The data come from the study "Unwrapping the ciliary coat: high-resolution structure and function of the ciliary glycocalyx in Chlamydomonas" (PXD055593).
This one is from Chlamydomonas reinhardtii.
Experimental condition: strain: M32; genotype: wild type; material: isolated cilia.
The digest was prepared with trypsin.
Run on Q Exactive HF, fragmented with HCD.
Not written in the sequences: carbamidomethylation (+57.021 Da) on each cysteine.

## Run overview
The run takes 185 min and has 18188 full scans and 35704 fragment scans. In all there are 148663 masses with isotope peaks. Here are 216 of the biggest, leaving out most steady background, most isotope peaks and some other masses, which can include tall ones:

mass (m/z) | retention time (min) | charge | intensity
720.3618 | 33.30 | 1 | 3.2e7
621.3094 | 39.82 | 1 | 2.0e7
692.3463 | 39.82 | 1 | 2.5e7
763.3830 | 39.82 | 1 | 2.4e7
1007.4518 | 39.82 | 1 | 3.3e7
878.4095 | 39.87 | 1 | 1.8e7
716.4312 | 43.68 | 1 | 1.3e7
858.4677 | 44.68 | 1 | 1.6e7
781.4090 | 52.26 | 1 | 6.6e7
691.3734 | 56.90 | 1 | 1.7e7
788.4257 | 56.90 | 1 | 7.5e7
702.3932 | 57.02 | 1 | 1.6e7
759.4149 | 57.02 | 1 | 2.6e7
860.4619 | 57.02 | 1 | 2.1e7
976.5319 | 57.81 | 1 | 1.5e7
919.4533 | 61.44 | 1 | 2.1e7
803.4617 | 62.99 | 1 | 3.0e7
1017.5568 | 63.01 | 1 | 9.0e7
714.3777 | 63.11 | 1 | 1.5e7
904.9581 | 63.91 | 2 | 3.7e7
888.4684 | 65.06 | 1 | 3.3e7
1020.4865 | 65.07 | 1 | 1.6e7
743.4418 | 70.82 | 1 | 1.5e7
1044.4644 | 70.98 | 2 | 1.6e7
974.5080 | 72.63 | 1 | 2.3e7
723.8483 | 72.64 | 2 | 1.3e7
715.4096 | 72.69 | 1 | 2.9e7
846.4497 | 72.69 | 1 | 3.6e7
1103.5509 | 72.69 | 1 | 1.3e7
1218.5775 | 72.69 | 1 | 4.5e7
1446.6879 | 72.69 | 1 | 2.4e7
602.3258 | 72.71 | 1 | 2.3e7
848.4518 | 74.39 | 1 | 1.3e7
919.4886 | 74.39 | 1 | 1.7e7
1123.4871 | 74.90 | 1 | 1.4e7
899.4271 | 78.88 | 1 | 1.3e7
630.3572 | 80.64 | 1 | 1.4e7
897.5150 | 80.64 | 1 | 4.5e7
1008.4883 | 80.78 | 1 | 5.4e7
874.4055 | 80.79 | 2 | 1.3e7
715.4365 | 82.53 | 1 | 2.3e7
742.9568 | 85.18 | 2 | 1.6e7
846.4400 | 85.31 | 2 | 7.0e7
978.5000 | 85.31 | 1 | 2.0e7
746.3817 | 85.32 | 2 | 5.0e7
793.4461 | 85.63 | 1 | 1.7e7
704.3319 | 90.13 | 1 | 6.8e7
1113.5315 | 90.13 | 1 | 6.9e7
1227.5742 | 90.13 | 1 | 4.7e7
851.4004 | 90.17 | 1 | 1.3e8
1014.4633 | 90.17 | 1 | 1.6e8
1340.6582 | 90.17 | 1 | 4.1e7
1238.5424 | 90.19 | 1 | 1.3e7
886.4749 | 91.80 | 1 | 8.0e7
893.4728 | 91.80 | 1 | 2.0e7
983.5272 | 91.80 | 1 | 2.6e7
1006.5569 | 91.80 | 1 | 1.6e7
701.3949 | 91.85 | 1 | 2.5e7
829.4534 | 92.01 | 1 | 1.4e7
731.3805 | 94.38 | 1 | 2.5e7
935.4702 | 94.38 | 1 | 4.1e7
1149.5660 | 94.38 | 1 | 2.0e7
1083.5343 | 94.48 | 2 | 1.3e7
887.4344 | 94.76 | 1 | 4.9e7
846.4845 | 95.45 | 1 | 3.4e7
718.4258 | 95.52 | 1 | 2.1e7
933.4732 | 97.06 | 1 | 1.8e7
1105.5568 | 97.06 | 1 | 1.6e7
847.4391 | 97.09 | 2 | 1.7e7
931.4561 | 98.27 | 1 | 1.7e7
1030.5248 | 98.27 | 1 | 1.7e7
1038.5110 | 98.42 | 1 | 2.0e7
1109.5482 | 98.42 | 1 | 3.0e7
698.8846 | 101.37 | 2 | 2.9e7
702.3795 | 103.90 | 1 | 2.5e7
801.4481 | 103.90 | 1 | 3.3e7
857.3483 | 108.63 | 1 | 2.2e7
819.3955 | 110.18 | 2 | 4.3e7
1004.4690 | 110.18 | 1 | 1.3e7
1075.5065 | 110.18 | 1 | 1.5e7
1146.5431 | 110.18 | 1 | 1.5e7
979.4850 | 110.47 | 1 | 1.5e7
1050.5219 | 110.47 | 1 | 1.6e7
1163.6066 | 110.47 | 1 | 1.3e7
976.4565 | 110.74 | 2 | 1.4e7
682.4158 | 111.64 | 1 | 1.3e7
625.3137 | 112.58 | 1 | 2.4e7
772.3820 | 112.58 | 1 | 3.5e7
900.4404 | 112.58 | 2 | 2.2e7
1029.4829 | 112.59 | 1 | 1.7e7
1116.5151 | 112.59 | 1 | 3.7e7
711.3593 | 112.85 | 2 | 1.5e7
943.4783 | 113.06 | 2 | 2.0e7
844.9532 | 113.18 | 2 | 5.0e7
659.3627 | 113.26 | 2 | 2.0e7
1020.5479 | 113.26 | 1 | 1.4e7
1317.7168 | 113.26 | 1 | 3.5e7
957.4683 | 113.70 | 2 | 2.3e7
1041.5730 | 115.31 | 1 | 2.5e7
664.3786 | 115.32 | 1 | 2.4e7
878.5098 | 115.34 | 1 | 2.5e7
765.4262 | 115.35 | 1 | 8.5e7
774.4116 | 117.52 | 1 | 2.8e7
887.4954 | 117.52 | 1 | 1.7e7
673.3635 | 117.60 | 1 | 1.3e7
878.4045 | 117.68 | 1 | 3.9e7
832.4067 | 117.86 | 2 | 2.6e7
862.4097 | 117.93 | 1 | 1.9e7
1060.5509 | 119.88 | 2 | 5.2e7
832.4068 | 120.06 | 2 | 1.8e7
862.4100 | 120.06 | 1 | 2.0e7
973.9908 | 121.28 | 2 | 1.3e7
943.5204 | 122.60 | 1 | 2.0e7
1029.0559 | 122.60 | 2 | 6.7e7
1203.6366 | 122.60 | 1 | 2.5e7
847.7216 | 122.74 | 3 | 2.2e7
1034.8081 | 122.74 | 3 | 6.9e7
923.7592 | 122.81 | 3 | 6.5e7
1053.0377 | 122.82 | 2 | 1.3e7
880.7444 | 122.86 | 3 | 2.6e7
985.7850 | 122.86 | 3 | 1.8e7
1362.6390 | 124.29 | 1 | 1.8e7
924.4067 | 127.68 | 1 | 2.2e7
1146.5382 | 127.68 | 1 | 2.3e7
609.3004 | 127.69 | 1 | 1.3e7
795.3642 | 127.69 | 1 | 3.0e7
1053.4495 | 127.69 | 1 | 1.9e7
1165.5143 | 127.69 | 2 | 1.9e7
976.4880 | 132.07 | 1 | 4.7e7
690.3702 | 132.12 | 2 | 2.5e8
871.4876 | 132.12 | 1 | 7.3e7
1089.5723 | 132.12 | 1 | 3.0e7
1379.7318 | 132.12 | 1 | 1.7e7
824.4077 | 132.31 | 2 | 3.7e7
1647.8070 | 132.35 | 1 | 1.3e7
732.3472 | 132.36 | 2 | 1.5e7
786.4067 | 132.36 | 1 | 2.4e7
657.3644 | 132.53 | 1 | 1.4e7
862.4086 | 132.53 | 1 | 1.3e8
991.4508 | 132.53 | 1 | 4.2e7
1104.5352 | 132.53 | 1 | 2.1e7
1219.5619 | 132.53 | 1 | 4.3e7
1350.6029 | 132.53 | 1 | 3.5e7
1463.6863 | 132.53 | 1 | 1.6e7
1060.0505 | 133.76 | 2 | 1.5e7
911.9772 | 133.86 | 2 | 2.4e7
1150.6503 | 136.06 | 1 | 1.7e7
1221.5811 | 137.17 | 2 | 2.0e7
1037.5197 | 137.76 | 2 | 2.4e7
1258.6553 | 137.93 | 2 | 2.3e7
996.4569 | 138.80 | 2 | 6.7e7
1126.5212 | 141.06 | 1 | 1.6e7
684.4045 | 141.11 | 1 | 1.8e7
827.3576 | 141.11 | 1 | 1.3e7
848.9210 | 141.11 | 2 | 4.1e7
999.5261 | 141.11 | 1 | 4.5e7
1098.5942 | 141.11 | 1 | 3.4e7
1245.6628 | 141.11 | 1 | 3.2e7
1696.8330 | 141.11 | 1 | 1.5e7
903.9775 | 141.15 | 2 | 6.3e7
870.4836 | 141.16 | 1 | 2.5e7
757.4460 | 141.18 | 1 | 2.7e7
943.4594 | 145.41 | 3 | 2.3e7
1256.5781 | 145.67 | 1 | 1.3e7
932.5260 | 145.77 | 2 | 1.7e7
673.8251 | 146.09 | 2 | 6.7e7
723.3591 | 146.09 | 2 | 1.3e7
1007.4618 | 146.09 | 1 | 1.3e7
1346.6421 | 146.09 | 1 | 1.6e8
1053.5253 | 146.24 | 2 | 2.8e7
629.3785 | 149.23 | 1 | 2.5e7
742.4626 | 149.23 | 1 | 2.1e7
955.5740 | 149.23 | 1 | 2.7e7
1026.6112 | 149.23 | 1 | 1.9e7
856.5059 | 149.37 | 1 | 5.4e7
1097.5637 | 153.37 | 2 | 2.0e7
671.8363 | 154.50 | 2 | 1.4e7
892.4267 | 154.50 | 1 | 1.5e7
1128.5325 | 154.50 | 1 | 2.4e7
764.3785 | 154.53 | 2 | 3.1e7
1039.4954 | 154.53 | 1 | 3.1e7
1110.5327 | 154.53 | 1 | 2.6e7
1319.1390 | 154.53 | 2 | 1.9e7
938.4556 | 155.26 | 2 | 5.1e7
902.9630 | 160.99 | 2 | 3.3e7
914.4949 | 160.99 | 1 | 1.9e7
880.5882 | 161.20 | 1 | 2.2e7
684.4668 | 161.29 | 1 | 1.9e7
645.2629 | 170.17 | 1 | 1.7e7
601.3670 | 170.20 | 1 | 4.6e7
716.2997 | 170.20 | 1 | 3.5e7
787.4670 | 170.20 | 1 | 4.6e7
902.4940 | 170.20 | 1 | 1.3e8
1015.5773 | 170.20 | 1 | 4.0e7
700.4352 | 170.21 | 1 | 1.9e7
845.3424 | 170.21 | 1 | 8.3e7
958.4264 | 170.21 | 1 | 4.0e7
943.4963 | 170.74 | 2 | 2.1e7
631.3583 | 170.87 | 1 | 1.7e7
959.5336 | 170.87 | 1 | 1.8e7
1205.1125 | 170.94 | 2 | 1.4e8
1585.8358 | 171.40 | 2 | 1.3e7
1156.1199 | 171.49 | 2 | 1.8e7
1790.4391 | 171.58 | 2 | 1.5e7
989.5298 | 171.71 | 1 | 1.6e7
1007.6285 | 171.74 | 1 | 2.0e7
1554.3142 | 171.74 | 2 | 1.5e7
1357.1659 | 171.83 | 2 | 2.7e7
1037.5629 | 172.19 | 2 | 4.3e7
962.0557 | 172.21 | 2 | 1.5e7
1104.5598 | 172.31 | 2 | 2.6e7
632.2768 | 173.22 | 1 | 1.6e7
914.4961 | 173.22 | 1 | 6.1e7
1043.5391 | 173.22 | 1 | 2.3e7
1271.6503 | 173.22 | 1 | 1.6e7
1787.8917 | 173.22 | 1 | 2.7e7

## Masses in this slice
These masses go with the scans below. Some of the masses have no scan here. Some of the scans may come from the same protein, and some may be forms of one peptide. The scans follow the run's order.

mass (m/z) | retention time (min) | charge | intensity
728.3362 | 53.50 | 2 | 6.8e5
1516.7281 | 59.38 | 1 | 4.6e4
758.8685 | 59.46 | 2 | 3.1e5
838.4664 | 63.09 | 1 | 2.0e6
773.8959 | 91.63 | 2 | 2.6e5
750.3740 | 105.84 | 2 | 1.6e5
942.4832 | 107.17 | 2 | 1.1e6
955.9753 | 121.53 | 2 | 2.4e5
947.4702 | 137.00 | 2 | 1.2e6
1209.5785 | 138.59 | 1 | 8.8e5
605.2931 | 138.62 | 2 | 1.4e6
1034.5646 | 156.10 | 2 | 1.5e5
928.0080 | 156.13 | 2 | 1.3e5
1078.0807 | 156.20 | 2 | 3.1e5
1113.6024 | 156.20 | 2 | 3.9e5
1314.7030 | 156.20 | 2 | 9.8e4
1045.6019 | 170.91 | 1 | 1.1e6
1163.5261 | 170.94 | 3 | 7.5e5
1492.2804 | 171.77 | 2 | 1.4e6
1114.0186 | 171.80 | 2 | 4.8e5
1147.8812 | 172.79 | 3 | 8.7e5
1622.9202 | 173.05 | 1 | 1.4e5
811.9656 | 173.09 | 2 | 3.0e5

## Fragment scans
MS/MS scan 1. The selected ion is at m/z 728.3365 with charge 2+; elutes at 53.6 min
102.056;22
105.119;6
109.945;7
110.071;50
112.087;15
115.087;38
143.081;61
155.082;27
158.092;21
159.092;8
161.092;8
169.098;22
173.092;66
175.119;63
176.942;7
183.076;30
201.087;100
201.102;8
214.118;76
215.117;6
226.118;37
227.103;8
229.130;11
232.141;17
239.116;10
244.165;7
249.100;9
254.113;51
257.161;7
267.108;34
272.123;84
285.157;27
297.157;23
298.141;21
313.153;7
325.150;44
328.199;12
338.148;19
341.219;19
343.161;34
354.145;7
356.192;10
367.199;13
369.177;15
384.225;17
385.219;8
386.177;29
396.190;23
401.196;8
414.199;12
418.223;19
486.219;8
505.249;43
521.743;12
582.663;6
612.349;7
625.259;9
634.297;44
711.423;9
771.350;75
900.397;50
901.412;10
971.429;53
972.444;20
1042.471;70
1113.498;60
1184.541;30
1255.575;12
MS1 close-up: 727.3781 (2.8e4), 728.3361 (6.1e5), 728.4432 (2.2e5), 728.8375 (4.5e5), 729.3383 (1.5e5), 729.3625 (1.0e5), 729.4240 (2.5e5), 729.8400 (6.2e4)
Ion assignments: 102.06 a1+; 110.07 immonium H; 112.09 immonium R-NH3; 115.09 int. AA-CO; 143.08 int. AA; 158.09 y1-NH3+; 159.09 immonium W; 173.09 a2+; 175.12 y1+; 183.08 b2-H2O+; 201.09 b2+; 214.12 int. AAA; 215.12 y2-NH3+; 232.14 y2+; 239.12 int. EH-CO; 249.10 int. EH-H2O; 254.11 b3-H2O+; 267.11 int. EH; 272.12 b3+; 285.16 int. AAAA; 325.15 b4-H2O+; 338.15 int. AEH; 343.16 b4+; 396.19 b5-H2O+; 401.20 y3-NH3+; 414.20 b5+; 418.22 y3+; 486.22 y8++; 505.25 y4+; 521.74 y9++; 634.30 y5+; 771.35 y6+; 900.40 y7+; 971.43 y8+; 1042.47 y9+; 1113.50 y10+; 1184.54 y11+; 1255.58 y12+
Leading candidate: EAAAAAAEHESWGR
P(correct): 99%
Not ruled out: none in contention
Protein: Flagellar associated protein (CHLRE_14g614850v5, A0A2K3CXH6)

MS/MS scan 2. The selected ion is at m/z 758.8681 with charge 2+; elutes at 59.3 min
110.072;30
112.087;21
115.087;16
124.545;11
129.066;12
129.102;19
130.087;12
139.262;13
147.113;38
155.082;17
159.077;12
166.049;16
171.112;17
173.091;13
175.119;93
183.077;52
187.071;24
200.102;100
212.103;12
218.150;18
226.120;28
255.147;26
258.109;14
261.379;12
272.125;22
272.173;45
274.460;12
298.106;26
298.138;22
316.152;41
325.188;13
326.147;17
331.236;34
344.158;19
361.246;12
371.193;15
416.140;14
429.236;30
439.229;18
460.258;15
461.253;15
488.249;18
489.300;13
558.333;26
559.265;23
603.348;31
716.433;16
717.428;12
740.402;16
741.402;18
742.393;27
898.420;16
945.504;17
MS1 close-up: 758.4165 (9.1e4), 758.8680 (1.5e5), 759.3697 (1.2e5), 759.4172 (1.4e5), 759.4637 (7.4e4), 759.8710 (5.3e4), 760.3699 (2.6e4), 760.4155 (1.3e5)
Ion assignments: 129.10 y1-H2O+; 130.09 y1-NH3+; 147.11 y1+; 183.08 b2-NH3+; 200.10 b2+; 258.11 int. ADA; 361.25 y3+; 489.30 y5+; 603.35 y7+; 716.43 y8+; 945.50 y11+
Leading candidate: AQADADGGDIGGGATIK
P(correct): 90%
Not ruled out: none in contention
Protein: Flagellar associated protein (CHLRE_14g614850v5, A0A2K3CXH6)

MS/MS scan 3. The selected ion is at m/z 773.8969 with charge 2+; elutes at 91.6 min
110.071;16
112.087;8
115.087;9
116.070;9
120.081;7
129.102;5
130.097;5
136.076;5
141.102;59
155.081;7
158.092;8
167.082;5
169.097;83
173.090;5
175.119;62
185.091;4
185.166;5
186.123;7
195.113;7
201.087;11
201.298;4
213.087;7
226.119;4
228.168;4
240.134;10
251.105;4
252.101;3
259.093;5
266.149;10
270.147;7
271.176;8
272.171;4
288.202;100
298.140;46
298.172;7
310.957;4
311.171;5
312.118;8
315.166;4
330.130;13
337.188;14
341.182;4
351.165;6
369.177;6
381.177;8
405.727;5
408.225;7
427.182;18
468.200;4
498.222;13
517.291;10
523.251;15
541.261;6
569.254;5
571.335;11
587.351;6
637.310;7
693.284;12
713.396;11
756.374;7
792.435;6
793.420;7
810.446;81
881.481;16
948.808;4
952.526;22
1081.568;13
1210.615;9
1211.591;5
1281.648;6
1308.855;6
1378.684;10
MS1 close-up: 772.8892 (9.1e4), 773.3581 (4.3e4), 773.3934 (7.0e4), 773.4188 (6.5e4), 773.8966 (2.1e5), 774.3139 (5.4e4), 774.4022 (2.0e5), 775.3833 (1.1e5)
Ion assignments: 112.09 immonium R-NH3; 141.10 a2+; 158.09 y1-NH3+; 169.10 b2+; 173.09 int. AE-CO; 175.12 y1+; 195.11 int. PP; 201.09 int. AE; 240.13 int. APA; 259.09 int. EE; 266.15 b3+; 271.18 y2-NH3+; 288.20 y2+; 298.14 int. PAE; 311.17 int. PAAA; 312.12 int. AEE-H2O; 330.13 int. AEE; 337.19 b4+; 369.18 int. APAE; 405.73 y8++; 408.23 int. PPAAA; 427.18 int. PAEE; 498.22 int. PAEEA; 523.25 int. PPAAAD; 569.25 int. PAEEAA; 713.40 y7+; 792.44 y8-H2O+; 793.42 y8-NH3+; 810.45 y8+; 881.48 y9+; 952.53 y10+; 1081.57 y11+; 1210.62 y12+; 1281.65 y13+; 1378.68 y14+
Leading candidate: PAPAEEAAPPAAADLR
P(correct): 99%
Not ruled out: none in contention
Protein: Flagellar associated protein (CHLRE_14g614850v5, A0A2K3CXH6)

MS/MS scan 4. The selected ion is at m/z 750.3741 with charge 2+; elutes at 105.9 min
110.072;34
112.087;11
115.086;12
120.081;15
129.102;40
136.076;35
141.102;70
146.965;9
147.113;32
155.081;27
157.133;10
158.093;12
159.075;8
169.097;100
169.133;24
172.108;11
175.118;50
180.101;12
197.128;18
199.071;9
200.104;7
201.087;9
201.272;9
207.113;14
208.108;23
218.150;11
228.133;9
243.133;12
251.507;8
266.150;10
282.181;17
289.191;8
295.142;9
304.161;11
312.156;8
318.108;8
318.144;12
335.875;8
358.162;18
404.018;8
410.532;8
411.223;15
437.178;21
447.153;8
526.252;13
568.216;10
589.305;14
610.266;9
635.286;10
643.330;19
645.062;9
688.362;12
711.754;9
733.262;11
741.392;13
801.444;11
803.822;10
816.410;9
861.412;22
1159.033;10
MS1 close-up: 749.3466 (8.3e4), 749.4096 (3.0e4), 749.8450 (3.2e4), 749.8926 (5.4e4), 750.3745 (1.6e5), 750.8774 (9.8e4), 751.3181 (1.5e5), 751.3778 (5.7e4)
Ion assignments: 129.10 y1-H2O+; 141.10 a2+; 147.11 y1+; 169.10 b2+; 218.15 y2+; 282.18 b3+; 289.19 y3+; 358.16 int. LED; 411.22 b4+; 526.25 b5+; 861.41 y9+
Leading candidate: PALEDLPGMSAEAAK
P(correct): 99%
Not ruled out: none in contention
Protein: Flagellar associated protein (CHLRE_14g614850v5, A0A2K3CXH6)

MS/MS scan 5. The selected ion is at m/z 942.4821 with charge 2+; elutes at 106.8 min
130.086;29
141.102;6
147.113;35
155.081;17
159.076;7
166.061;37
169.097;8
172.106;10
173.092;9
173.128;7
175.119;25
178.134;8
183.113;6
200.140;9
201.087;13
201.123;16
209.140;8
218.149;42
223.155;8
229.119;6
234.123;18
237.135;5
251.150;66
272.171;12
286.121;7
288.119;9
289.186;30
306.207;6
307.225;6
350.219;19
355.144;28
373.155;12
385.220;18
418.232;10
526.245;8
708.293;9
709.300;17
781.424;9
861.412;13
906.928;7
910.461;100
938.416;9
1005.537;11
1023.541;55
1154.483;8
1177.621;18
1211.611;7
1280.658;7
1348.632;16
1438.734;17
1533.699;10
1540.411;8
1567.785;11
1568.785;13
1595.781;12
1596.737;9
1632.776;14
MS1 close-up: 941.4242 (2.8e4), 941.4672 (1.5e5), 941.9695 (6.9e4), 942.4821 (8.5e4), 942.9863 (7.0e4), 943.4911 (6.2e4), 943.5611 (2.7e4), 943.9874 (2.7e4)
Against scan 4, this peptide measures about 384.22 Da heavier. Shared peaks include scan 4's y1+, y2+, y3+ and y9+. Shifted by that mass: scan 4's b5+ to 910.46 (b8+ here).
Ion assignments: 130.09 y1-NH3+; 141.10 int. PA-CO; 147.11 y1+; 155.08 int. PG; 159.08 int. SA; 169.10 int. PA; 173.09 int. AE-CO; 200.14 y2-H2O+; 201.09 int. AE; 201.12 a2+; 218.15 y2+; 229.12 b2+; 286.12 int. PGM; 288.12 int. SAE; 289.19 y3+; 373.16 int. PGMS; 385.22 b3+; 418.23 y4+; 861.41 y9+; 910.46 b8+; 1005.54 b9-H2O+; 1023.54 b9+; 1177.62 b11+; 1567.79 a15+; 1568.79 a15+ 13C; 1595.78 b15+
Leading candidate: EVRPALEDLPGMSAEAAK
P(correct): 99%
Not ruled out: none in contention
Protein: Flagellar associated protein (CHLRE_14g614850v5, A0A2K3CXH6)

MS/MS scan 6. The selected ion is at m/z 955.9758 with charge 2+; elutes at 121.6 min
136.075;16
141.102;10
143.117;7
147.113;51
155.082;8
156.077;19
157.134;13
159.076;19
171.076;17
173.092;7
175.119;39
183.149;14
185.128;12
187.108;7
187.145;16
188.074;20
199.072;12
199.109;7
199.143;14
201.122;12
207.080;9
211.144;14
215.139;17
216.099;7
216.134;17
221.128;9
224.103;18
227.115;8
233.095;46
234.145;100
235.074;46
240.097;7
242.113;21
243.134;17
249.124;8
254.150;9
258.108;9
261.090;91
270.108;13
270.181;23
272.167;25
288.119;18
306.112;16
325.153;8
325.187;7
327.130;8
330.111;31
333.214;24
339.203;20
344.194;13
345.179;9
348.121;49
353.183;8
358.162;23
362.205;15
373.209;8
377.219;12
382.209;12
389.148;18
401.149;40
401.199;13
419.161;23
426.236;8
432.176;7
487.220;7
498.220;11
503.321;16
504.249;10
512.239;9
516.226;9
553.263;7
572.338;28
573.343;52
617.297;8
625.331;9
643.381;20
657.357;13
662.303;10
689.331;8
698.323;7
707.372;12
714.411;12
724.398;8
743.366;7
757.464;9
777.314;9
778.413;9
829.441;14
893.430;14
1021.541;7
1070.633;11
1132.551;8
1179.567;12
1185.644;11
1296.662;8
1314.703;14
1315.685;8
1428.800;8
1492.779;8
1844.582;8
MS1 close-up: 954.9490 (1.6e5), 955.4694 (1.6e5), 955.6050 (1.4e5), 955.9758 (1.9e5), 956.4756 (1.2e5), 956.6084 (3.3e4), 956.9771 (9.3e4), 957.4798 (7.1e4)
Ion assignments: 147.11 y1+; 216.13 y2-H2O+; 233.10 a2+; 234.15 y2+; 261.09 b2+; 270.11 int. ESA-H2O; 270.18 int. GLV; 288.12 int. ESA; 330.11 b3-H2O+; 333.21 y3+; 348.12 b3+; 358.16 int. LED; 401.15 b4-H2O+; 419.16 b4+; 503.32 y5+; 625.33 y12++; 643.38 y7-CH4SO+; 707.37 y7+; 714.41 y8-CH4SO+; 778.41 y8+; 829.44 y9-CH4SO+; 893.43 y9+; 1021.54 y10+; 1185.64 y12-CH4SO+
Leading candidate: MESALEDLKDAGM[Oxidation]GLVSK selected as M+1
P(correct): 99%
Not ruled out: none in contention
Protein: Flagellar associated protein (CHLRE_14g614850v5, A0A2K3CXH6)

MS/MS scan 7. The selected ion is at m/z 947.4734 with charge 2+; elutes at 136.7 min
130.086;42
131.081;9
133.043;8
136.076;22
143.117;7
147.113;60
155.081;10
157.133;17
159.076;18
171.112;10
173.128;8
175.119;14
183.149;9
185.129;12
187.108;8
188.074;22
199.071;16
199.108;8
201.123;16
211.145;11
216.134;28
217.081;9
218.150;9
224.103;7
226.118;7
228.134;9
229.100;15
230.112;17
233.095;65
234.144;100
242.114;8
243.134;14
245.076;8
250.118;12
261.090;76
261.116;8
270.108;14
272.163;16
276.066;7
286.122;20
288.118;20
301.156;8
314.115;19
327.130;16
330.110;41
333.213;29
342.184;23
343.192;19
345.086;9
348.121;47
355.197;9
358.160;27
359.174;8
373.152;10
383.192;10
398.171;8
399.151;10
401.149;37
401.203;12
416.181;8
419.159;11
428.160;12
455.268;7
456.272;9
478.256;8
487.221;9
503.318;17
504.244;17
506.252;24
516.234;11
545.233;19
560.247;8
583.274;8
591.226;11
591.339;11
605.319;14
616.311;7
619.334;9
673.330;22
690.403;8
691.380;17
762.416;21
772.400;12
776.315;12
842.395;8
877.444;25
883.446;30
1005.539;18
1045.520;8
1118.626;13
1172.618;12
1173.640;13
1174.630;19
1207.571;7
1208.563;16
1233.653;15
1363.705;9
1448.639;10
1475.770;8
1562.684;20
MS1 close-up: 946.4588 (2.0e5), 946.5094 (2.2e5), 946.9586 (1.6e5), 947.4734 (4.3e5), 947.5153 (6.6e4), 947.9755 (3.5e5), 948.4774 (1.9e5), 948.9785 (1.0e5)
Ion assignments: 130.09 y1-NH3+; 131.08 int. SA-CO; 143.12 int. GL-CO; 147.11 y1+; 157.13 int. AL-CO; 159.08 int. SA; 171.11 int. GL; 185.13 int. AL; 187.11 int. VS; 199.07 int. ES-H2O; 216.13 y2-H2O+; 217.08 int. ES; 233.10 a2+; 234.14 y2+; 243.13 int. LE; 245.08 int. ED; 261.09 b2+; 270.11 int. ESA-H2O; 288.12 int. ESA; 330.11 b3-H2O+; 333.21 y3+; 348.12 b3+; 358.16 int. LED; 359.17 int. GMGL; 401.15 b4-H2O+; 401.20 int. ESAL; 419.16 b4+; 503.32 y5+; 673.33 y13-NH3++; 691.38 y7+; 762.42 y8+; 776.32 b7+; 877.44 y9+; 1005.54 y10+; 1118.63 y11+; 1233.65 y12+; 1448.64 b14+; 1475.77 y14+
Leading candidate: MESALEDLKDAGMGLVSK
P(correct): 99%
Not ruled out: none in contention
Protein: Flagellar associated protein (CHLRE_14g614850v5, A0A2K3CXH6)

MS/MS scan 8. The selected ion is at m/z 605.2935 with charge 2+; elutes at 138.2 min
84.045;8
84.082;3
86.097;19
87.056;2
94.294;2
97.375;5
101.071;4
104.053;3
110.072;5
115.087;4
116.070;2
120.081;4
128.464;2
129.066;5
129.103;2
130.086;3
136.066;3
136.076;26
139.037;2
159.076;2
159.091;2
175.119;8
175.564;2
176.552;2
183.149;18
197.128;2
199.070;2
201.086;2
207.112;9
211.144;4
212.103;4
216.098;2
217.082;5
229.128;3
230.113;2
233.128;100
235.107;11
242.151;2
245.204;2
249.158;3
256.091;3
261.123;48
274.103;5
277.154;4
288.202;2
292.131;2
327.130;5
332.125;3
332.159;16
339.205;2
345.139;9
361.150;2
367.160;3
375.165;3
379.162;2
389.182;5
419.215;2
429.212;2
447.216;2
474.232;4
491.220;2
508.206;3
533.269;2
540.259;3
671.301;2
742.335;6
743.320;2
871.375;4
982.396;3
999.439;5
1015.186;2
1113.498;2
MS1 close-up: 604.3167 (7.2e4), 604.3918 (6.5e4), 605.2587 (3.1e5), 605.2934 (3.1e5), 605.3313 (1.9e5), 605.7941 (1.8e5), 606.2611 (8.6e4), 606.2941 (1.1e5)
Ion assignments: 84.05 immonium E-H2O; 86.10 immonium L/I; 101.07 immonium Q; 104.05 immonium M; 136.08 immonium Y; 175.12 y1+; 183.15 a2+; 211.14 b2+; 229.13 y2-NH3+; 332.13 int. EAM; 339.21 b3+; 491.22 y8-H2O++; 540.26 y4+; 671.30 y5+; 742.34 y6+; 871.38 y7+; 999.44 y8+
Leading candidate: PLQEAMMYAR
P(correct): 85%
Not ruled out: none in contention
Protein: Flagellar associated protein (CHLRE_14g614850v5, A0A2K3CXH6)

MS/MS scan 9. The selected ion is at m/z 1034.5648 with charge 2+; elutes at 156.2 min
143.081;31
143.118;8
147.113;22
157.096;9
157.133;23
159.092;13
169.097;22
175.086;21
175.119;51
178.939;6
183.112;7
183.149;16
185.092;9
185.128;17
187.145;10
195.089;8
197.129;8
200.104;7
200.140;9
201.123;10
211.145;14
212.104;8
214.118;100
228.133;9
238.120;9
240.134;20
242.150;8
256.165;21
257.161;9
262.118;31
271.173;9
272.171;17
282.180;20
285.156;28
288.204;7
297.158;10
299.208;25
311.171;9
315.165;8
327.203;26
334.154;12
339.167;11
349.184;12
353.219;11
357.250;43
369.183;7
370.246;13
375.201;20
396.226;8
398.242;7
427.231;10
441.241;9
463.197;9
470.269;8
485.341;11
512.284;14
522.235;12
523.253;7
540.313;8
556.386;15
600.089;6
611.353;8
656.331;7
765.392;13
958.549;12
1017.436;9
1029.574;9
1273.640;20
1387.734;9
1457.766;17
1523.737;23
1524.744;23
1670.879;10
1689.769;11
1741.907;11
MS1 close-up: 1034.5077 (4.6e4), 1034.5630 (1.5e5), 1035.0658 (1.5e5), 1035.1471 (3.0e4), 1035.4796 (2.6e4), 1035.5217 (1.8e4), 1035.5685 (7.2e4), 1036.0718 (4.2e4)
Ion assignments: 143.08 b2+; 147.11 y1+; 214.12 b3+; 228.13 int. GVA; 242.15 int. LAG; 256.17 int. AAL; 285.16 int. AGGV; 299.21 a4+; 315.17 int. DAK; 327.20 b4+; 357.25 y3+; 370.25 a5+; 398.24 b5+; 485.34 y4+; 512.28 b7+; 556.39 y5+; 611.35 b8+; 958.55 y9+; 1029.57 y10+; 1273.64 y12+; 1457.77 y14+; 1670.88 y17+; 1741.91 y18+
Leading candidate: AAALAGGVALDEAGVMDAKPLK
P(correct): 99%
Not ruled out: none in contention
Protein: Flagellar associated protein (CHLRE_14g614850v5, A0A2K3CXH6)

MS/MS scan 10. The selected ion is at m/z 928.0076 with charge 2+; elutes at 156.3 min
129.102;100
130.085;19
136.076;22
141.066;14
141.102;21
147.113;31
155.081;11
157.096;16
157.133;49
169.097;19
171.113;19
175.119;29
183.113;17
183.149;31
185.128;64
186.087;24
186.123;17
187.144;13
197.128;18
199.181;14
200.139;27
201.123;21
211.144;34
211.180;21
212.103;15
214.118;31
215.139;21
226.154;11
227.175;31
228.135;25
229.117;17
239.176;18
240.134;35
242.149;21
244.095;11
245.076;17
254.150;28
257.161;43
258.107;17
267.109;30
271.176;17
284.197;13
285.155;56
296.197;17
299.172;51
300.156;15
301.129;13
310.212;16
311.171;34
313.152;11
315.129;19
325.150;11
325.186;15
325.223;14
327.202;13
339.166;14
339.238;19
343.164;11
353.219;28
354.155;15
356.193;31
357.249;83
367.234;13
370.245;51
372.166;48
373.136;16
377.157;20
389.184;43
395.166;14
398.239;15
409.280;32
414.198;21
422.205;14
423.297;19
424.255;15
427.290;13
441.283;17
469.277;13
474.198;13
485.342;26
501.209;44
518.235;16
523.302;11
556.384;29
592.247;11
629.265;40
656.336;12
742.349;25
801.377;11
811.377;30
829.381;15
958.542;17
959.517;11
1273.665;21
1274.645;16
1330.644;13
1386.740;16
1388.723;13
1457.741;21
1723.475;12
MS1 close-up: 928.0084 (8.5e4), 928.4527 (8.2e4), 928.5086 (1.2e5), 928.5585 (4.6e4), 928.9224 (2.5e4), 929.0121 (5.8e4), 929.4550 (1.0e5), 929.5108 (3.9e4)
Against scan 9, this peptide measures about 213.11 Da lighter. Recurring here: that scan's y1+, y3+, y4+, y5+, y9+, y12+ and y14+. Shifted by that mass: that scan's b5+ to 185.13 (b2+ here), b7+ to 299.17 (b4+ here), b8+ to 398.24 (b5+ here).
Ion assignments: 129.10 y1-H2O+; 130.09 y1-NH3+; 147.11 y1+; 157.13 a2+; 185.13 b2+; 186.09 int. AGG; 214.12 int. GGV; 228.14 int. GVA; 242.15 b3+; 258.11 int. EAG; 271.18 a4+; 284.20 int. VAL; 285.16 int. AGGV; 299.17 b4+; 300.16 int. ALD; 339.24 y3-H2O+; 357.25 y3+; 370.25 a5+; 373.14 int. DEAG; 398.24 b5+; 441.28 a6+; 469.28 b6+; 485.34 y4+; 556.38 y5+; 958.54 y9+; 1273.67 y12+; 1386.74 y13+; 1457.74 y14+
Leading candidate: LAGGVALDEAGVMDAKPLK
P(correct): 99%
Not ruled out: none in contention
Protein: Flagellar associated protein (CHLRE_14g614850v5, A0A2K3CXH6)

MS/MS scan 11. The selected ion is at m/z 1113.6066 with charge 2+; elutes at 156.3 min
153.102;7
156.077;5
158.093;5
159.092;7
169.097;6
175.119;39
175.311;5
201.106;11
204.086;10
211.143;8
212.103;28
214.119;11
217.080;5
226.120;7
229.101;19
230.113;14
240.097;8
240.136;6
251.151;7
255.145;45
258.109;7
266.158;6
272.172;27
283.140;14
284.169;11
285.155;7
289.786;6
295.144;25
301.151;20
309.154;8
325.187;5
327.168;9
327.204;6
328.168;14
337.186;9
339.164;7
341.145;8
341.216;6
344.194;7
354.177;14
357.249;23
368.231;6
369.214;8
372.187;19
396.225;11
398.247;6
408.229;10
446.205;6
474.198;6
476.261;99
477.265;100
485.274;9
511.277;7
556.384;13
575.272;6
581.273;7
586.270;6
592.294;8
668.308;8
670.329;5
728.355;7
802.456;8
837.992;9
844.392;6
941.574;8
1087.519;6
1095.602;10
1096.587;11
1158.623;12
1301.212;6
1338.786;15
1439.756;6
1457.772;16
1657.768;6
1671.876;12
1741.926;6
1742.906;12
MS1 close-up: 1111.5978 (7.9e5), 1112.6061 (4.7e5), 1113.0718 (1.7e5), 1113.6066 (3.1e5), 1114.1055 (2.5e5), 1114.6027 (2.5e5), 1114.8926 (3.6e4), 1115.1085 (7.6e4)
Against scan 9, the neutral mass is about 158.08 Da heavier. Recurring here: scan 9's y3+, y5+, y14+ and y18+.
Ion assignments: 212.10 b3-H2O+; 214.12 int. AAA; 230.11 b3+; 240.10 int. EAG-H2O; 258.11 int. EAG; 283.14 b4-H2O+; 285.16 int. AGGV; 301.15 b4+; 327.20 int. AAAL; 344.19 a5+; 354.18 b5-H2O+; 357.25 y3+; 372.19 b5+; 446.21 int. MDAK; 485.27 b6+; 556.38 y5+; 802.46 y7+; 1158.62 y11+; 1439.76 y14-H2O+; 1457.77 y14+; 1741.93 y18+
Leading candidate: ASAAALAGGVALDEAGVMDAKPLK
P(correct): 90%
Not ruled out: none in contention
Protein: Flagellar associated protein (CHLRE_14g614850v5, A0A2K3CXH6)

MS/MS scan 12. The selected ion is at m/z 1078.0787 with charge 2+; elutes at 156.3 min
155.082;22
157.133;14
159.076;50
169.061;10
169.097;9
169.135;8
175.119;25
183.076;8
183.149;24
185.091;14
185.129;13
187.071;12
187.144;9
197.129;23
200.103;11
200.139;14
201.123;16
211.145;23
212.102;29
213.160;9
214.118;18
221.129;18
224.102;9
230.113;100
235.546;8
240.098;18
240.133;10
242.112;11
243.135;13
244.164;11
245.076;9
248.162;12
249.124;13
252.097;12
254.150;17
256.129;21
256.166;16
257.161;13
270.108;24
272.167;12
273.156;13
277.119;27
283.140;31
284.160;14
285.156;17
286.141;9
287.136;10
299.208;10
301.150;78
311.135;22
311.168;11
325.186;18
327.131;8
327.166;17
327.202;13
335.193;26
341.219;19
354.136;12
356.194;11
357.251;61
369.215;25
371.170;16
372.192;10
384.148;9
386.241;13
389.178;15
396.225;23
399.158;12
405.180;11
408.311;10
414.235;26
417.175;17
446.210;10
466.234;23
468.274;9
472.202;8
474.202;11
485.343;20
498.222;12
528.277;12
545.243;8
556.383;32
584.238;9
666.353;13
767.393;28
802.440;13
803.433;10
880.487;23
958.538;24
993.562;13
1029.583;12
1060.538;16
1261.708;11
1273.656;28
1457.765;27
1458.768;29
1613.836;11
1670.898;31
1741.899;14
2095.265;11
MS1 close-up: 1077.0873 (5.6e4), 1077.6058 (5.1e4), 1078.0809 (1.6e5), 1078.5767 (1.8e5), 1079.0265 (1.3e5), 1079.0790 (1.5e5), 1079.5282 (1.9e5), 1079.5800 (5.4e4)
Against scan 11, the neutral mass is about 71.06 Da lighter. Shared peaks include scan 11's y3+, y5+, y7+, y14+ and y18+.
Ion assignments: 159.08 b2+; 212.10 b3-H2O+; 214.12 int. AAA; 230.11 b3+; 256.17 int. AAL; 273.16 a4+; 283.14 b4-H2O+; 285.16 int. AGGV; 301.15 b4+; 327.20 int. AAAL; 341.22 int. GVAL; 357.25 y3+; 386.24 a5+; 396.23 b5-H2O+; 414.24 b5+; 446.21 int. MDAK; 485.34 y4+; 556.38 y5+; 802.44 y7+; 958.54 y9+; 1029.58 y10+; 1273.66 y12+; 1457.77 y14+; 1458.77 y14+ 13C; 1613.84 y16+; 1670.90 y17+; 1741.90 y18+
Leading candidate: SAAALAGGVALDEAGVMDAKPLK
P(correct): 99%
Not ruled out: none in contention
Protein: Flagellar associated protein (CHLRE_14g614850v5, A0A2K3CXH6)

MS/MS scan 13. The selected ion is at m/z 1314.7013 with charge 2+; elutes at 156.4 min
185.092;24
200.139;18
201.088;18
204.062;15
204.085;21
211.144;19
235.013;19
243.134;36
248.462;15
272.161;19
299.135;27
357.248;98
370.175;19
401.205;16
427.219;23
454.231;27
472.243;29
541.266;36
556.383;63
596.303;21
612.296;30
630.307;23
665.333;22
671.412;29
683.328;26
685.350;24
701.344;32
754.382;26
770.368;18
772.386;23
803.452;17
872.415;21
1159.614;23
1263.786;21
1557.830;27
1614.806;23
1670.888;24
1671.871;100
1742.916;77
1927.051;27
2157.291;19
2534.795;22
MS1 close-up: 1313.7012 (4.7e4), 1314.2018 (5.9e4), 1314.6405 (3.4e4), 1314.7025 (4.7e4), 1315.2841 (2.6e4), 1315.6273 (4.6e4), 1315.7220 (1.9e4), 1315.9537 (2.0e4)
Ion assignments: 200.14 int. AK; 201.09 int. EA; 211.14 int. PL; 243.13 int. LE; 272.16 b3+; 357.25 y3+; 401.21 b4+; 454.23 b5-H2O+; 472.24 b5+; 541.27 b6-H2O+; 556.38 y5+; 612.30 b7-H2O+; 630.31 b7+; 671.41 y6+; 683.33 b8-H2O+; 701.34 b8+; 754.38 b9-H2O+; 772.39 b9+; 1670.89 y17+
Leading candidate: SALEASAAALAGGVALDEAGVMDAKPLK selected as M+2
P(correct): 90%
Not ruled out: none in contention
Protein: Flagellar associated protein (CHLRE_14g614850v5, A0A2K3CXH6)

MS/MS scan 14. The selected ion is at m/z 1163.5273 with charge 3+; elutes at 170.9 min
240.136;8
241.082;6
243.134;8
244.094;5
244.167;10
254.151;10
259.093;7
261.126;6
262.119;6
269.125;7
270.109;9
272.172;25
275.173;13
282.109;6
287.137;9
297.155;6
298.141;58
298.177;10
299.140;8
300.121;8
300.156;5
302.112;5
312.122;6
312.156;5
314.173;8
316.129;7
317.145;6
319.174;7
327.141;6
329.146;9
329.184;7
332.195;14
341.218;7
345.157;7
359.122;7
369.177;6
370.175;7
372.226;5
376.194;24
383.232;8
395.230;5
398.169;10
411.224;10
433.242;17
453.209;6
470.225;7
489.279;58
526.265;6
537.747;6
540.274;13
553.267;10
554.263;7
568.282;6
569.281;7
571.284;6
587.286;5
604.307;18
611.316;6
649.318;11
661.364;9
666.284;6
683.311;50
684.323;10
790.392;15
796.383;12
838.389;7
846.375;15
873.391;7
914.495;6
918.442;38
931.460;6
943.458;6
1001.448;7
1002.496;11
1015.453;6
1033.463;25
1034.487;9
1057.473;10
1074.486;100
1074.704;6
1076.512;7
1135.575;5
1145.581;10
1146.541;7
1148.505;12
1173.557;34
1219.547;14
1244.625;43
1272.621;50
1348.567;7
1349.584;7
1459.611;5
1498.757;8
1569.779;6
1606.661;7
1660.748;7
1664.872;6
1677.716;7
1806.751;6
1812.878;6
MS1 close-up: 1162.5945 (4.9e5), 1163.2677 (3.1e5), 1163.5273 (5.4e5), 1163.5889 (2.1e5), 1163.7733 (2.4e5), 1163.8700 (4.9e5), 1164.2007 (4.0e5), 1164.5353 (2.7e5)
Ion assignments: 241.08 int. EE-H2O; 243.13 int. LE; 244.09 int. DGA; 259.09 int. EE; 298.14 int. PAE; 302.11 int. WD; 314.17 int. DVV; 319.17 y3+; 359.12 int. ADDG; 376.19 y4+; 411.22 int. DVVP; 489.28 y5+; 537.75 b10++; 568.28 b6+; 587.29 b11++; 604.31 y6+; 666.28 b7-NH3+; 683.31 b7+; 790.39 y7+; 846.38 b8+; 918.44 y9+; 1015.45 y10-H2O+; 1033.46 y10+; 1057.47 b10-NH3+; 1074.49 b10+; 1148.51 y11+; 1173.56 b11+; 1219.55 y12+; 1244.63 a12+; 1272.62 b12+; 1348.57 y13+; 1459.61 y14-H2O+; 1569.78 b15+; 1606.66 y15+; 1677.72 y16+; 1806.75 y17+
Leading candidate: RGGPAEDYLDVVPEALEAEEEADDGAWDLGSGR
P(correct): 99%
Not ruled out: none in contention
Protein: Flagellar associated protein (CHLRE_14g614850v5, A0A2K3CXH6)

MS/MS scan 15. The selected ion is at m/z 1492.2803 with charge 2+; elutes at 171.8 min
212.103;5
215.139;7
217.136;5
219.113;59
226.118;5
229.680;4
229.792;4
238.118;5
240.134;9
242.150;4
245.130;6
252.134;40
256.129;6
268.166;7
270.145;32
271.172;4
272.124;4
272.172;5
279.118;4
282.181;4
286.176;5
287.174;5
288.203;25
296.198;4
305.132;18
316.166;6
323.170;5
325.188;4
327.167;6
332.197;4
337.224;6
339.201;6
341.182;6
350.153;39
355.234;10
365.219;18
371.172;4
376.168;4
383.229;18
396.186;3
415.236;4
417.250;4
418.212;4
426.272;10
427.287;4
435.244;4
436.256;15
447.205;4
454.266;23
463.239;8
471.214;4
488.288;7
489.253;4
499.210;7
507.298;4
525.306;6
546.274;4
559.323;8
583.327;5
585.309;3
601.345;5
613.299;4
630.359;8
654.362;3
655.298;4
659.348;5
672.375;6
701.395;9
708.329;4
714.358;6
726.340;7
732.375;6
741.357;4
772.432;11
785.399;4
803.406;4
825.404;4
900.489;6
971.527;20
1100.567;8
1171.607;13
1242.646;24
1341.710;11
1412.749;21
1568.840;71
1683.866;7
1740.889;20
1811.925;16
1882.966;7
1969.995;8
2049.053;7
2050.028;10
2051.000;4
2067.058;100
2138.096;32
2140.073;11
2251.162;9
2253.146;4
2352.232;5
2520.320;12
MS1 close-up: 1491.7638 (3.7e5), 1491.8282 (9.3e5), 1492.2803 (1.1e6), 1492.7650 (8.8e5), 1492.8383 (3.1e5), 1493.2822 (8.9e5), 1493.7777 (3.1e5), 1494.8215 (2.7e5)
Ion assignments: 215.14 int. TL; 217.14 int. ML-CO; 219.11 b2+; 238.12 int. APS-H2O; 242.15 int. AVA; 245.13 int. ML; 252.13 int. PAT-H2O; 256.13 int. APS; 268.17 int. ATL-H2O; 270.15 int. PAT; 271.17 y2-NH3+; 272.12 int. DGV; 279.12 int. FM; 282.18 int. LPA; 286.18 int. ATL; 288.20 y2+; 327.17 int. APSA; 350.15 b3+; 383.23 int. LPAT; 417.25 y3+; 435.24 a4+; 454.27 int. PATLA; 463.24 b4+; 488.29 y4+; 489.25 int. FMLP; 559.32 y5+; 630.36 y6+; 701.40 y7+; 714.36 b7-H2O+; 732.38 b7+; 772.43 y8+; 900.49 y9+; 971.53 y10+; 1100.57 b11+; 1171.61 b12+; 1242.65 b13+; 1341.71 y14+; 1412.75 y15+; 1568.84 y17+; 1683.87 y18+; 1740.89 b19+; 1811.93 b20+; 1882.97 b21+; 1970.00 y22+; 2049.05 y23-H2O+; 2050.03 y23-NH3+; 2067.06 y23+; 2138.10 y24+; 2251.16 y25+; 2352.23 y26+; 2520.32 y28+
Leading candidate: AFMLPATLAPSAAGDGVAVAAEAQAAAAAELR selected as M+1
P(correct): 99%
Not ruled out: none in contention
Protein: Flagellar associated protein (CHLRE_14g614850v5, A0A2K3CXH6)

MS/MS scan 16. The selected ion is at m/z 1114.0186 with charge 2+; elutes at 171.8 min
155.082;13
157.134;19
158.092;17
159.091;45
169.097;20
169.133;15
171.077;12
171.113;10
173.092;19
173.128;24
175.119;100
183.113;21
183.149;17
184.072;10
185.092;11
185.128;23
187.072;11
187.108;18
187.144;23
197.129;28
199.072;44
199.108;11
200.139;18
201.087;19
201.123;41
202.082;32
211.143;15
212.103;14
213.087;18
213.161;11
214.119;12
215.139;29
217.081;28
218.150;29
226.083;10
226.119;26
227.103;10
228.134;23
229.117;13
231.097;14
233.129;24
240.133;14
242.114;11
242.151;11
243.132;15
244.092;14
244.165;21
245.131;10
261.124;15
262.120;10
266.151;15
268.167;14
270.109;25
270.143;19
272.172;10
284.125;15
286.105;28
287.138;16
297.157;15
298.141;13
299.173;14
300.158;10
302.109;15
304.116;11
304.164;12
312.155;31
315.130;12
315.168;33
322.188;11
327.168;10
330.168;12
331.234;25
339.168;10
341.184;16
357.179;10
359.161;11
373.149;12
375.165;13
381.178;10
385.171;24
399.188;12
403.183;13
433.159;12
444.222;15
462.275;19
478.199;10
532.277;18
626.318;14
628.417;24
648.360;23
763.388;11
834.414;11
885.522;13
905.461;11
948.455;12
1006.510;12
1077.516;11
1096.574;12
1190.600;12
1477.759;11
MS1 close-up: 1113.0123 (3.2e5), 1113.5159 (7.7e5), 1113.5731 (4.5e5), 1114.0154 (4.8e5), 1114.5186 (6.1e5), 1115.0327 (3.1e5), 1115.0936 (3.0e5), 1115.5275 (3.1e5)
Ion assignments: 159.09 immonium W; 199.07 b2-H2O+; 200.14 y2-H2O+; 201.12 y2-NH3+; 217.08 b2+; 218.15 y2+; 297.16 int. LSN-H2O; 299.17 int. NLA; 312.16 b3-H2O+; 315.17 int. LSN; 330.17 b3+; 331.23 y3+; 399.19 b4-H2O+; 433.16 int. DWM; 462.28 y4+; 626.32 b6-H2O+; 648.36 y5+; 763.39 y6+; 834.41 y7+; 905.46 y8+; 1006.51 y9+
Leading candidate: ESLSNLAEN[Deamidated]FDTAADWMLAK
P(correct): 65%
Not ruled out: ESLSNLAENFDTAADWMLAK selected as M+1 [15%]; ESLSN[Deamidated]LAENFDTAADWMLAK [5%]
The extra dalton could be deamidation or an isotope peak.
Protein: Flagellar associated protein (CHLRE_14g614850v5, A0A2K3CXH6)

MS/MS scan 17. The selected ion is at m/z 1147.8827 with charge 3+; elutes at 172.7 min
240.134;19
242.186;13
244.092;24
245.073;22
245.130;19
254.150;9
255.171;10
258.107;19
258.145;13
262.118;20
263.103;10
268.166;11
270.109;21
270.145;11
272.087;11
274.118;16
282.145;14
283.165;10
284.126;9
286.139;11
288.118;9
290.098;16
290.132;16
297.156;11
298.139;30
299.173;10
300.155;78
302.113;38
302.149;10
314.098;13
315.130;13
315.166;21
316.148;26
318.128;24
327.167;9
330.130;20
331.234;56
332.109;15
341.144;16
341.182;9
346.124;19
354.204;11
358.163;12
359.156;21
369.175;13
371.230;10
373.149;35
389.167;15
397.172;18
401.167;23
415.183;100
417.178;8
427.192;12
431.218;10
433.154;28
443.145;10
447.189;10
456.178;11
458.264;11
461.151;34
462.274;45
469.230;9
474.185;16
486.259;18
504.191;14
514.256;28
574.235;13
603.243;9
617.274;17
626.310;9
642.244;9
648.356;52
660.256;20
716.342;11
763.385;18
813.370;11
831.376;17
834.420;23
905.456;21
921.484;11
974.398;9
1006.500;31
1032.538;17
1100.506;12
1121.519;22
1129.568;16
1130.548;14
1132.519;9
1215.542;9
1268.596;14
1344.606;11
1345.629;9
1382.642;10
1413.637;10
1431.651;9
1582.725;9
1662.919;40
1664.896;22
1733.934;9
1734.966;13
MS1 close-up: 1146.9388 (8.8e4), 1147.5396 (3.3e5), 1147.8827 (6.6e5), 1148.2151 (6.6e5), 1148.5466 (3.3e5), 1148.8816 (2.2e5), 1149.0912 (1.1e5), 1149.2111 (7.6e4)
Ion assignments: 258.11 int. AAD; 270.11 int. DTA-H2O; 282.15 b3-H2O+; 286.14 int. ADV; 288.12 int. DTA; 297.16 int. LSN-H2O; 298.14 int. VDT-H2O; 299.17 int. NLA; 300.16 b3+; 314.10 int. DTD-H2O; 315.13 int. AEN; 315.17 int. LSN; 316.15 int. VDT; 330.13 int. DVD; 331.23 y3+; 332.11 int. DTD; 346.12 int. TDE; 358.16 int. DEL; 359.16 int. DTAA; 371.23 int. ELK; 373.15 int. ADW; 397.17 b4-H2O+; 401.17 int. ADVD; 415.18 b4+; 433.15 int. DWM; 458.26 int. LKES; 461.15 int. DTDE; 462.27 y4+; 486.26 a5+; 504.19 int. ADWM; 514.26 b5+; 648.36 y5+; 763.39 y6+; 834.42 y7+; 905.46 y8+; 974.40 b9+; 1006.50 y9+; 1121.52 y10+; 1268.60 y11+; 1344.61 b12+; 1382.64 y12+; 1413.64 b13-H2O+; 1431.65 b13+; 1582.73 y14+
Leading candidate: DLADVDTDELKESLSNLAENFDTAADWMLAK selected as M+1
P(correct): 90%
Not ruled out: DLADVDTDELKESLSN[Deamidated]LAENFDTAADWMLAK [10%]
The extra dalton could be deamidation or an isotope peak.
Protein: Flagellar associated protein (CHLRE_14g614850v5, A0A2K3CXH6)

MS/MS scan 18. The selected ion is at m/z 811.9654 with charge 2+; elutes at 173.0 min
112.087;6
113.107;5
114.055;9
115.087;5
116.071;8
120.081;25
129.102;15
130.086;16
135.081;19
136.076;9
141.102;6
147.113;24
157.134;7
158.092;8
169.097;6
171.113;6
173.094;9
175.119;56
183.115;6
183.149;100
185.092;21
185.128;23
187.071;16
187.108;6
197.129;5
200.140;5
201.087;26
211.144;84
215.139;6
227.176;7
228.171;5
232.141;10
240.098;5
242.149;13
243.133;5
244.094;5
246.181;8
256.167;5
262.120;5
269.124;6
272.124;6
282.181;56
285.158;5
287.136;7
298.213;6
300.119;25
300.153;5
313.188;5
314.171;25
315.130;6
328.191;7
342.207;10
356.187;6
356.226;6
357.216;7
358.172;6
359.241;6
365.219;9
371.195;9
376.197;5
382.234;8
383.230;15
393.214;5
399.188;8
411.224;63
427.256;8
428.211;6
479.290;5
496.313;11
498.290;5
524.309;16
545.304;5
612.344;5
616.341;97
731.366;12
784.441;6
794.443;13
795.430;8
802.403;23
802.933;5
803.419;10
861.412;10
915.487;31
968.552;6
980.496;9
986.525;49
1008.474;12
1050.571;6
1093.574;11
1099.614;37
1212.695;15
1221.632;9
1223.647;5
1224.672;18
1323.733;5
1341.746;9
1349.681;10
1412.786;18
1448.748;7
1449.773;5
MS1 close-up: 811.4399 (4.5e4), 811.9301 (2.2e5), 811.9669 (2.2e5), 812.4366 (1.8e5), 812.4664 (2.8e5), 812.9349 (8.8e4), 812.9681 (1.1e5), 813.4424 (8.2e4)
Ion assignments: 112.09 immonium R-NH3; 157.13 int. LA-CO; 158.09 y1-NH3+; 171.11 int. GL; 175.12 y1+; 183.15 a2+; 185.13 int. LA; 187.07 int. AD; 201.09 int. AE; 211.14 b2+; 215.14 int. EL-CO; 227.18 int. LL; 242.15 int. AGL; 243.13 int. EL; 244.09 int. DAG; 256.17 int. ALA; 282.18 b3+; 287.14 y2-NH3+; 298.21 int. LLA; 300.15 int. LAD; 313.19 int. AGLA; 314.17 int. LAE; 315.13 int. ADAG; 358.17 y3-NH3+; 383.23 a4+; 393.21 b4-H2O+; 411.22 b4+; 427.26 int. LAEL; 496.31 a5+; 524.31 b5+; 545.30 y5+; 616.34 y6+; 731.37 y7+; 802.40 y8+; 915.49 y9+; 986.53 y10+; 1099.61 y11+; 1212.70 y12+; 1323.73 y13-H2O+; 1341.75 y13+; 1412.79 y14+
Leading candidate: PLAELLALADAGLAER
P(correct): 99%
Not ruled out: none in contention
Protein: Flagellar associated protein (CHLRE_14g614850v5, A0A2K3CXH6)

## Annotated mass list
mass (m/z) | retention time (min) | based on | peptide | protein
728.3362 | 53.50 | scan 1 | EAAAAAAEHESWGR | Flagellar associated protein (A0A2K3CXH6)
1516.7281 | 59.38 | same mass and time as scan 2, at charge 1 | AQADADGGDIGGGATIK | Flagellar associated protein (A0A2K3CXH6)
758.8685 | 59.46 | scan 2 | AQADADGGDIGGGATIK | Flagellar associated protein (A0A2K3CXH6)
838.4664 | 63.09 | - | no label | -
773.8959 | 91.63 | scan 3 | PAPAEEAAPPAAADLR | Flagellar associated protein (A0A2K3CXH6)
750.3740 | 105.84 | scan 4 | PALEDLPGMSAEAAK | Flagellar associated protein (A0A2K3CXH6)
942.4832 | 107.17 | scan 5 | EVRPALEDLPGMSAEAAK | Flagellar associated protein (A0A2K3CXH6)
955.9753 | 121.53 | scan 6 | MESALEDLKDAGM[Oxidation]GLVSK selected as M+1 | Flagellar associated protein (A0A2K3CXH6)
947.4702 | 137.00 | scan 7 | MESALEDLKDAGMGLVSK | Flagellar associated protein (A0A2K3CXH6)
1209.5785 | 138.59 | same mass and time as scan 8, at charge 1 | PLQEAMMYAR | Flagellar associated protein (A0A2K3CXH6)
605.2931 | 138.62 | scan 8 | PLQEAMMYAR | Flagellar associated protein (A0A2K3CXH6)
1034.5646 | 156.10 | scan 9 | AAALAGGVALDEAGVMDAKPLK | Flagellar associated protein (A0A2K3CXH6)
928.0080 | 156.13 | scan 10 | LAGGVALDEAGVMDAKPLK | Flagellar associated protein (A0A2K3CXH6)
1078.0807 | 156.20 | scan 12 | SAAALAGGVALDEAGVMDAKPLK | Flagellar associated protein (A0A2K3CXH6)
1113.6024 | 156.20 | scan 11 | ASAAALAGGVALDEAGVMDAKPLK | Flagellar associated protein (A0A2K3CXH6)
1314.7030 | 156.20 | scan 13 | SALEASAAALAGGVALDEAGVMDAKPLK selected as M+2 | Flagellar associated protein (A0A2K3CXH6)
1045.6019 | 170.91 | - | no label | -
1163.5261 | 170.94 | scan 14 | RGGPAEDYLDVVPEALEAEEEADDGAWDLGSGR | Flagellar associated protein (A0A2K3CXH6)
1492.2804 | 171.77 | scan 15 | AFMLPATLAPSAAGDGVAVAAEAQAAAAAELR selected as M+1 | Flagellar associated protein (A0A2K3CXH6)
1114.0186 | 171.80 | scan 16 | ESLSNLAEN[Deamidated]FDTAADWMLAK (uncertain) | Flagellar associated protein (A0A2K3CXH6)
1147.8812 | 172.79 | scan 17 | DLADVDTDELKESLSNLAENFDTAADWMLAK selected as M+1 | Flagellar associated protein (A0A2K3CXH6)
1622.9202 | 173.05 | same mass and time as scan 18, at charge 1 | PLAELLALADAGLAER | Flagellar associated protein (A0A2K3CXH6)
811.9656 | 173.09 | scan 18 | PLAELLALADAGLAER | Flagellar associated protein (A0A2K3CXH6)

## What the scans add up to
- Scans 1, 2, 3, 4, 5, 6, 7, 8, 9, 10, 11, 12, 13, 14, 15, 16, 17 and 18: 17 peptides of Flagellar associated protein (CHLRE_14g614850v5, A0A2K3CXH6). These scans cover residues 696-728, 749-765, 1209-1226, 1263-1278, 1283-1298, 1642-1651, 1668-1685, 1896-1969 and 2004-2034 of its 2057 residues.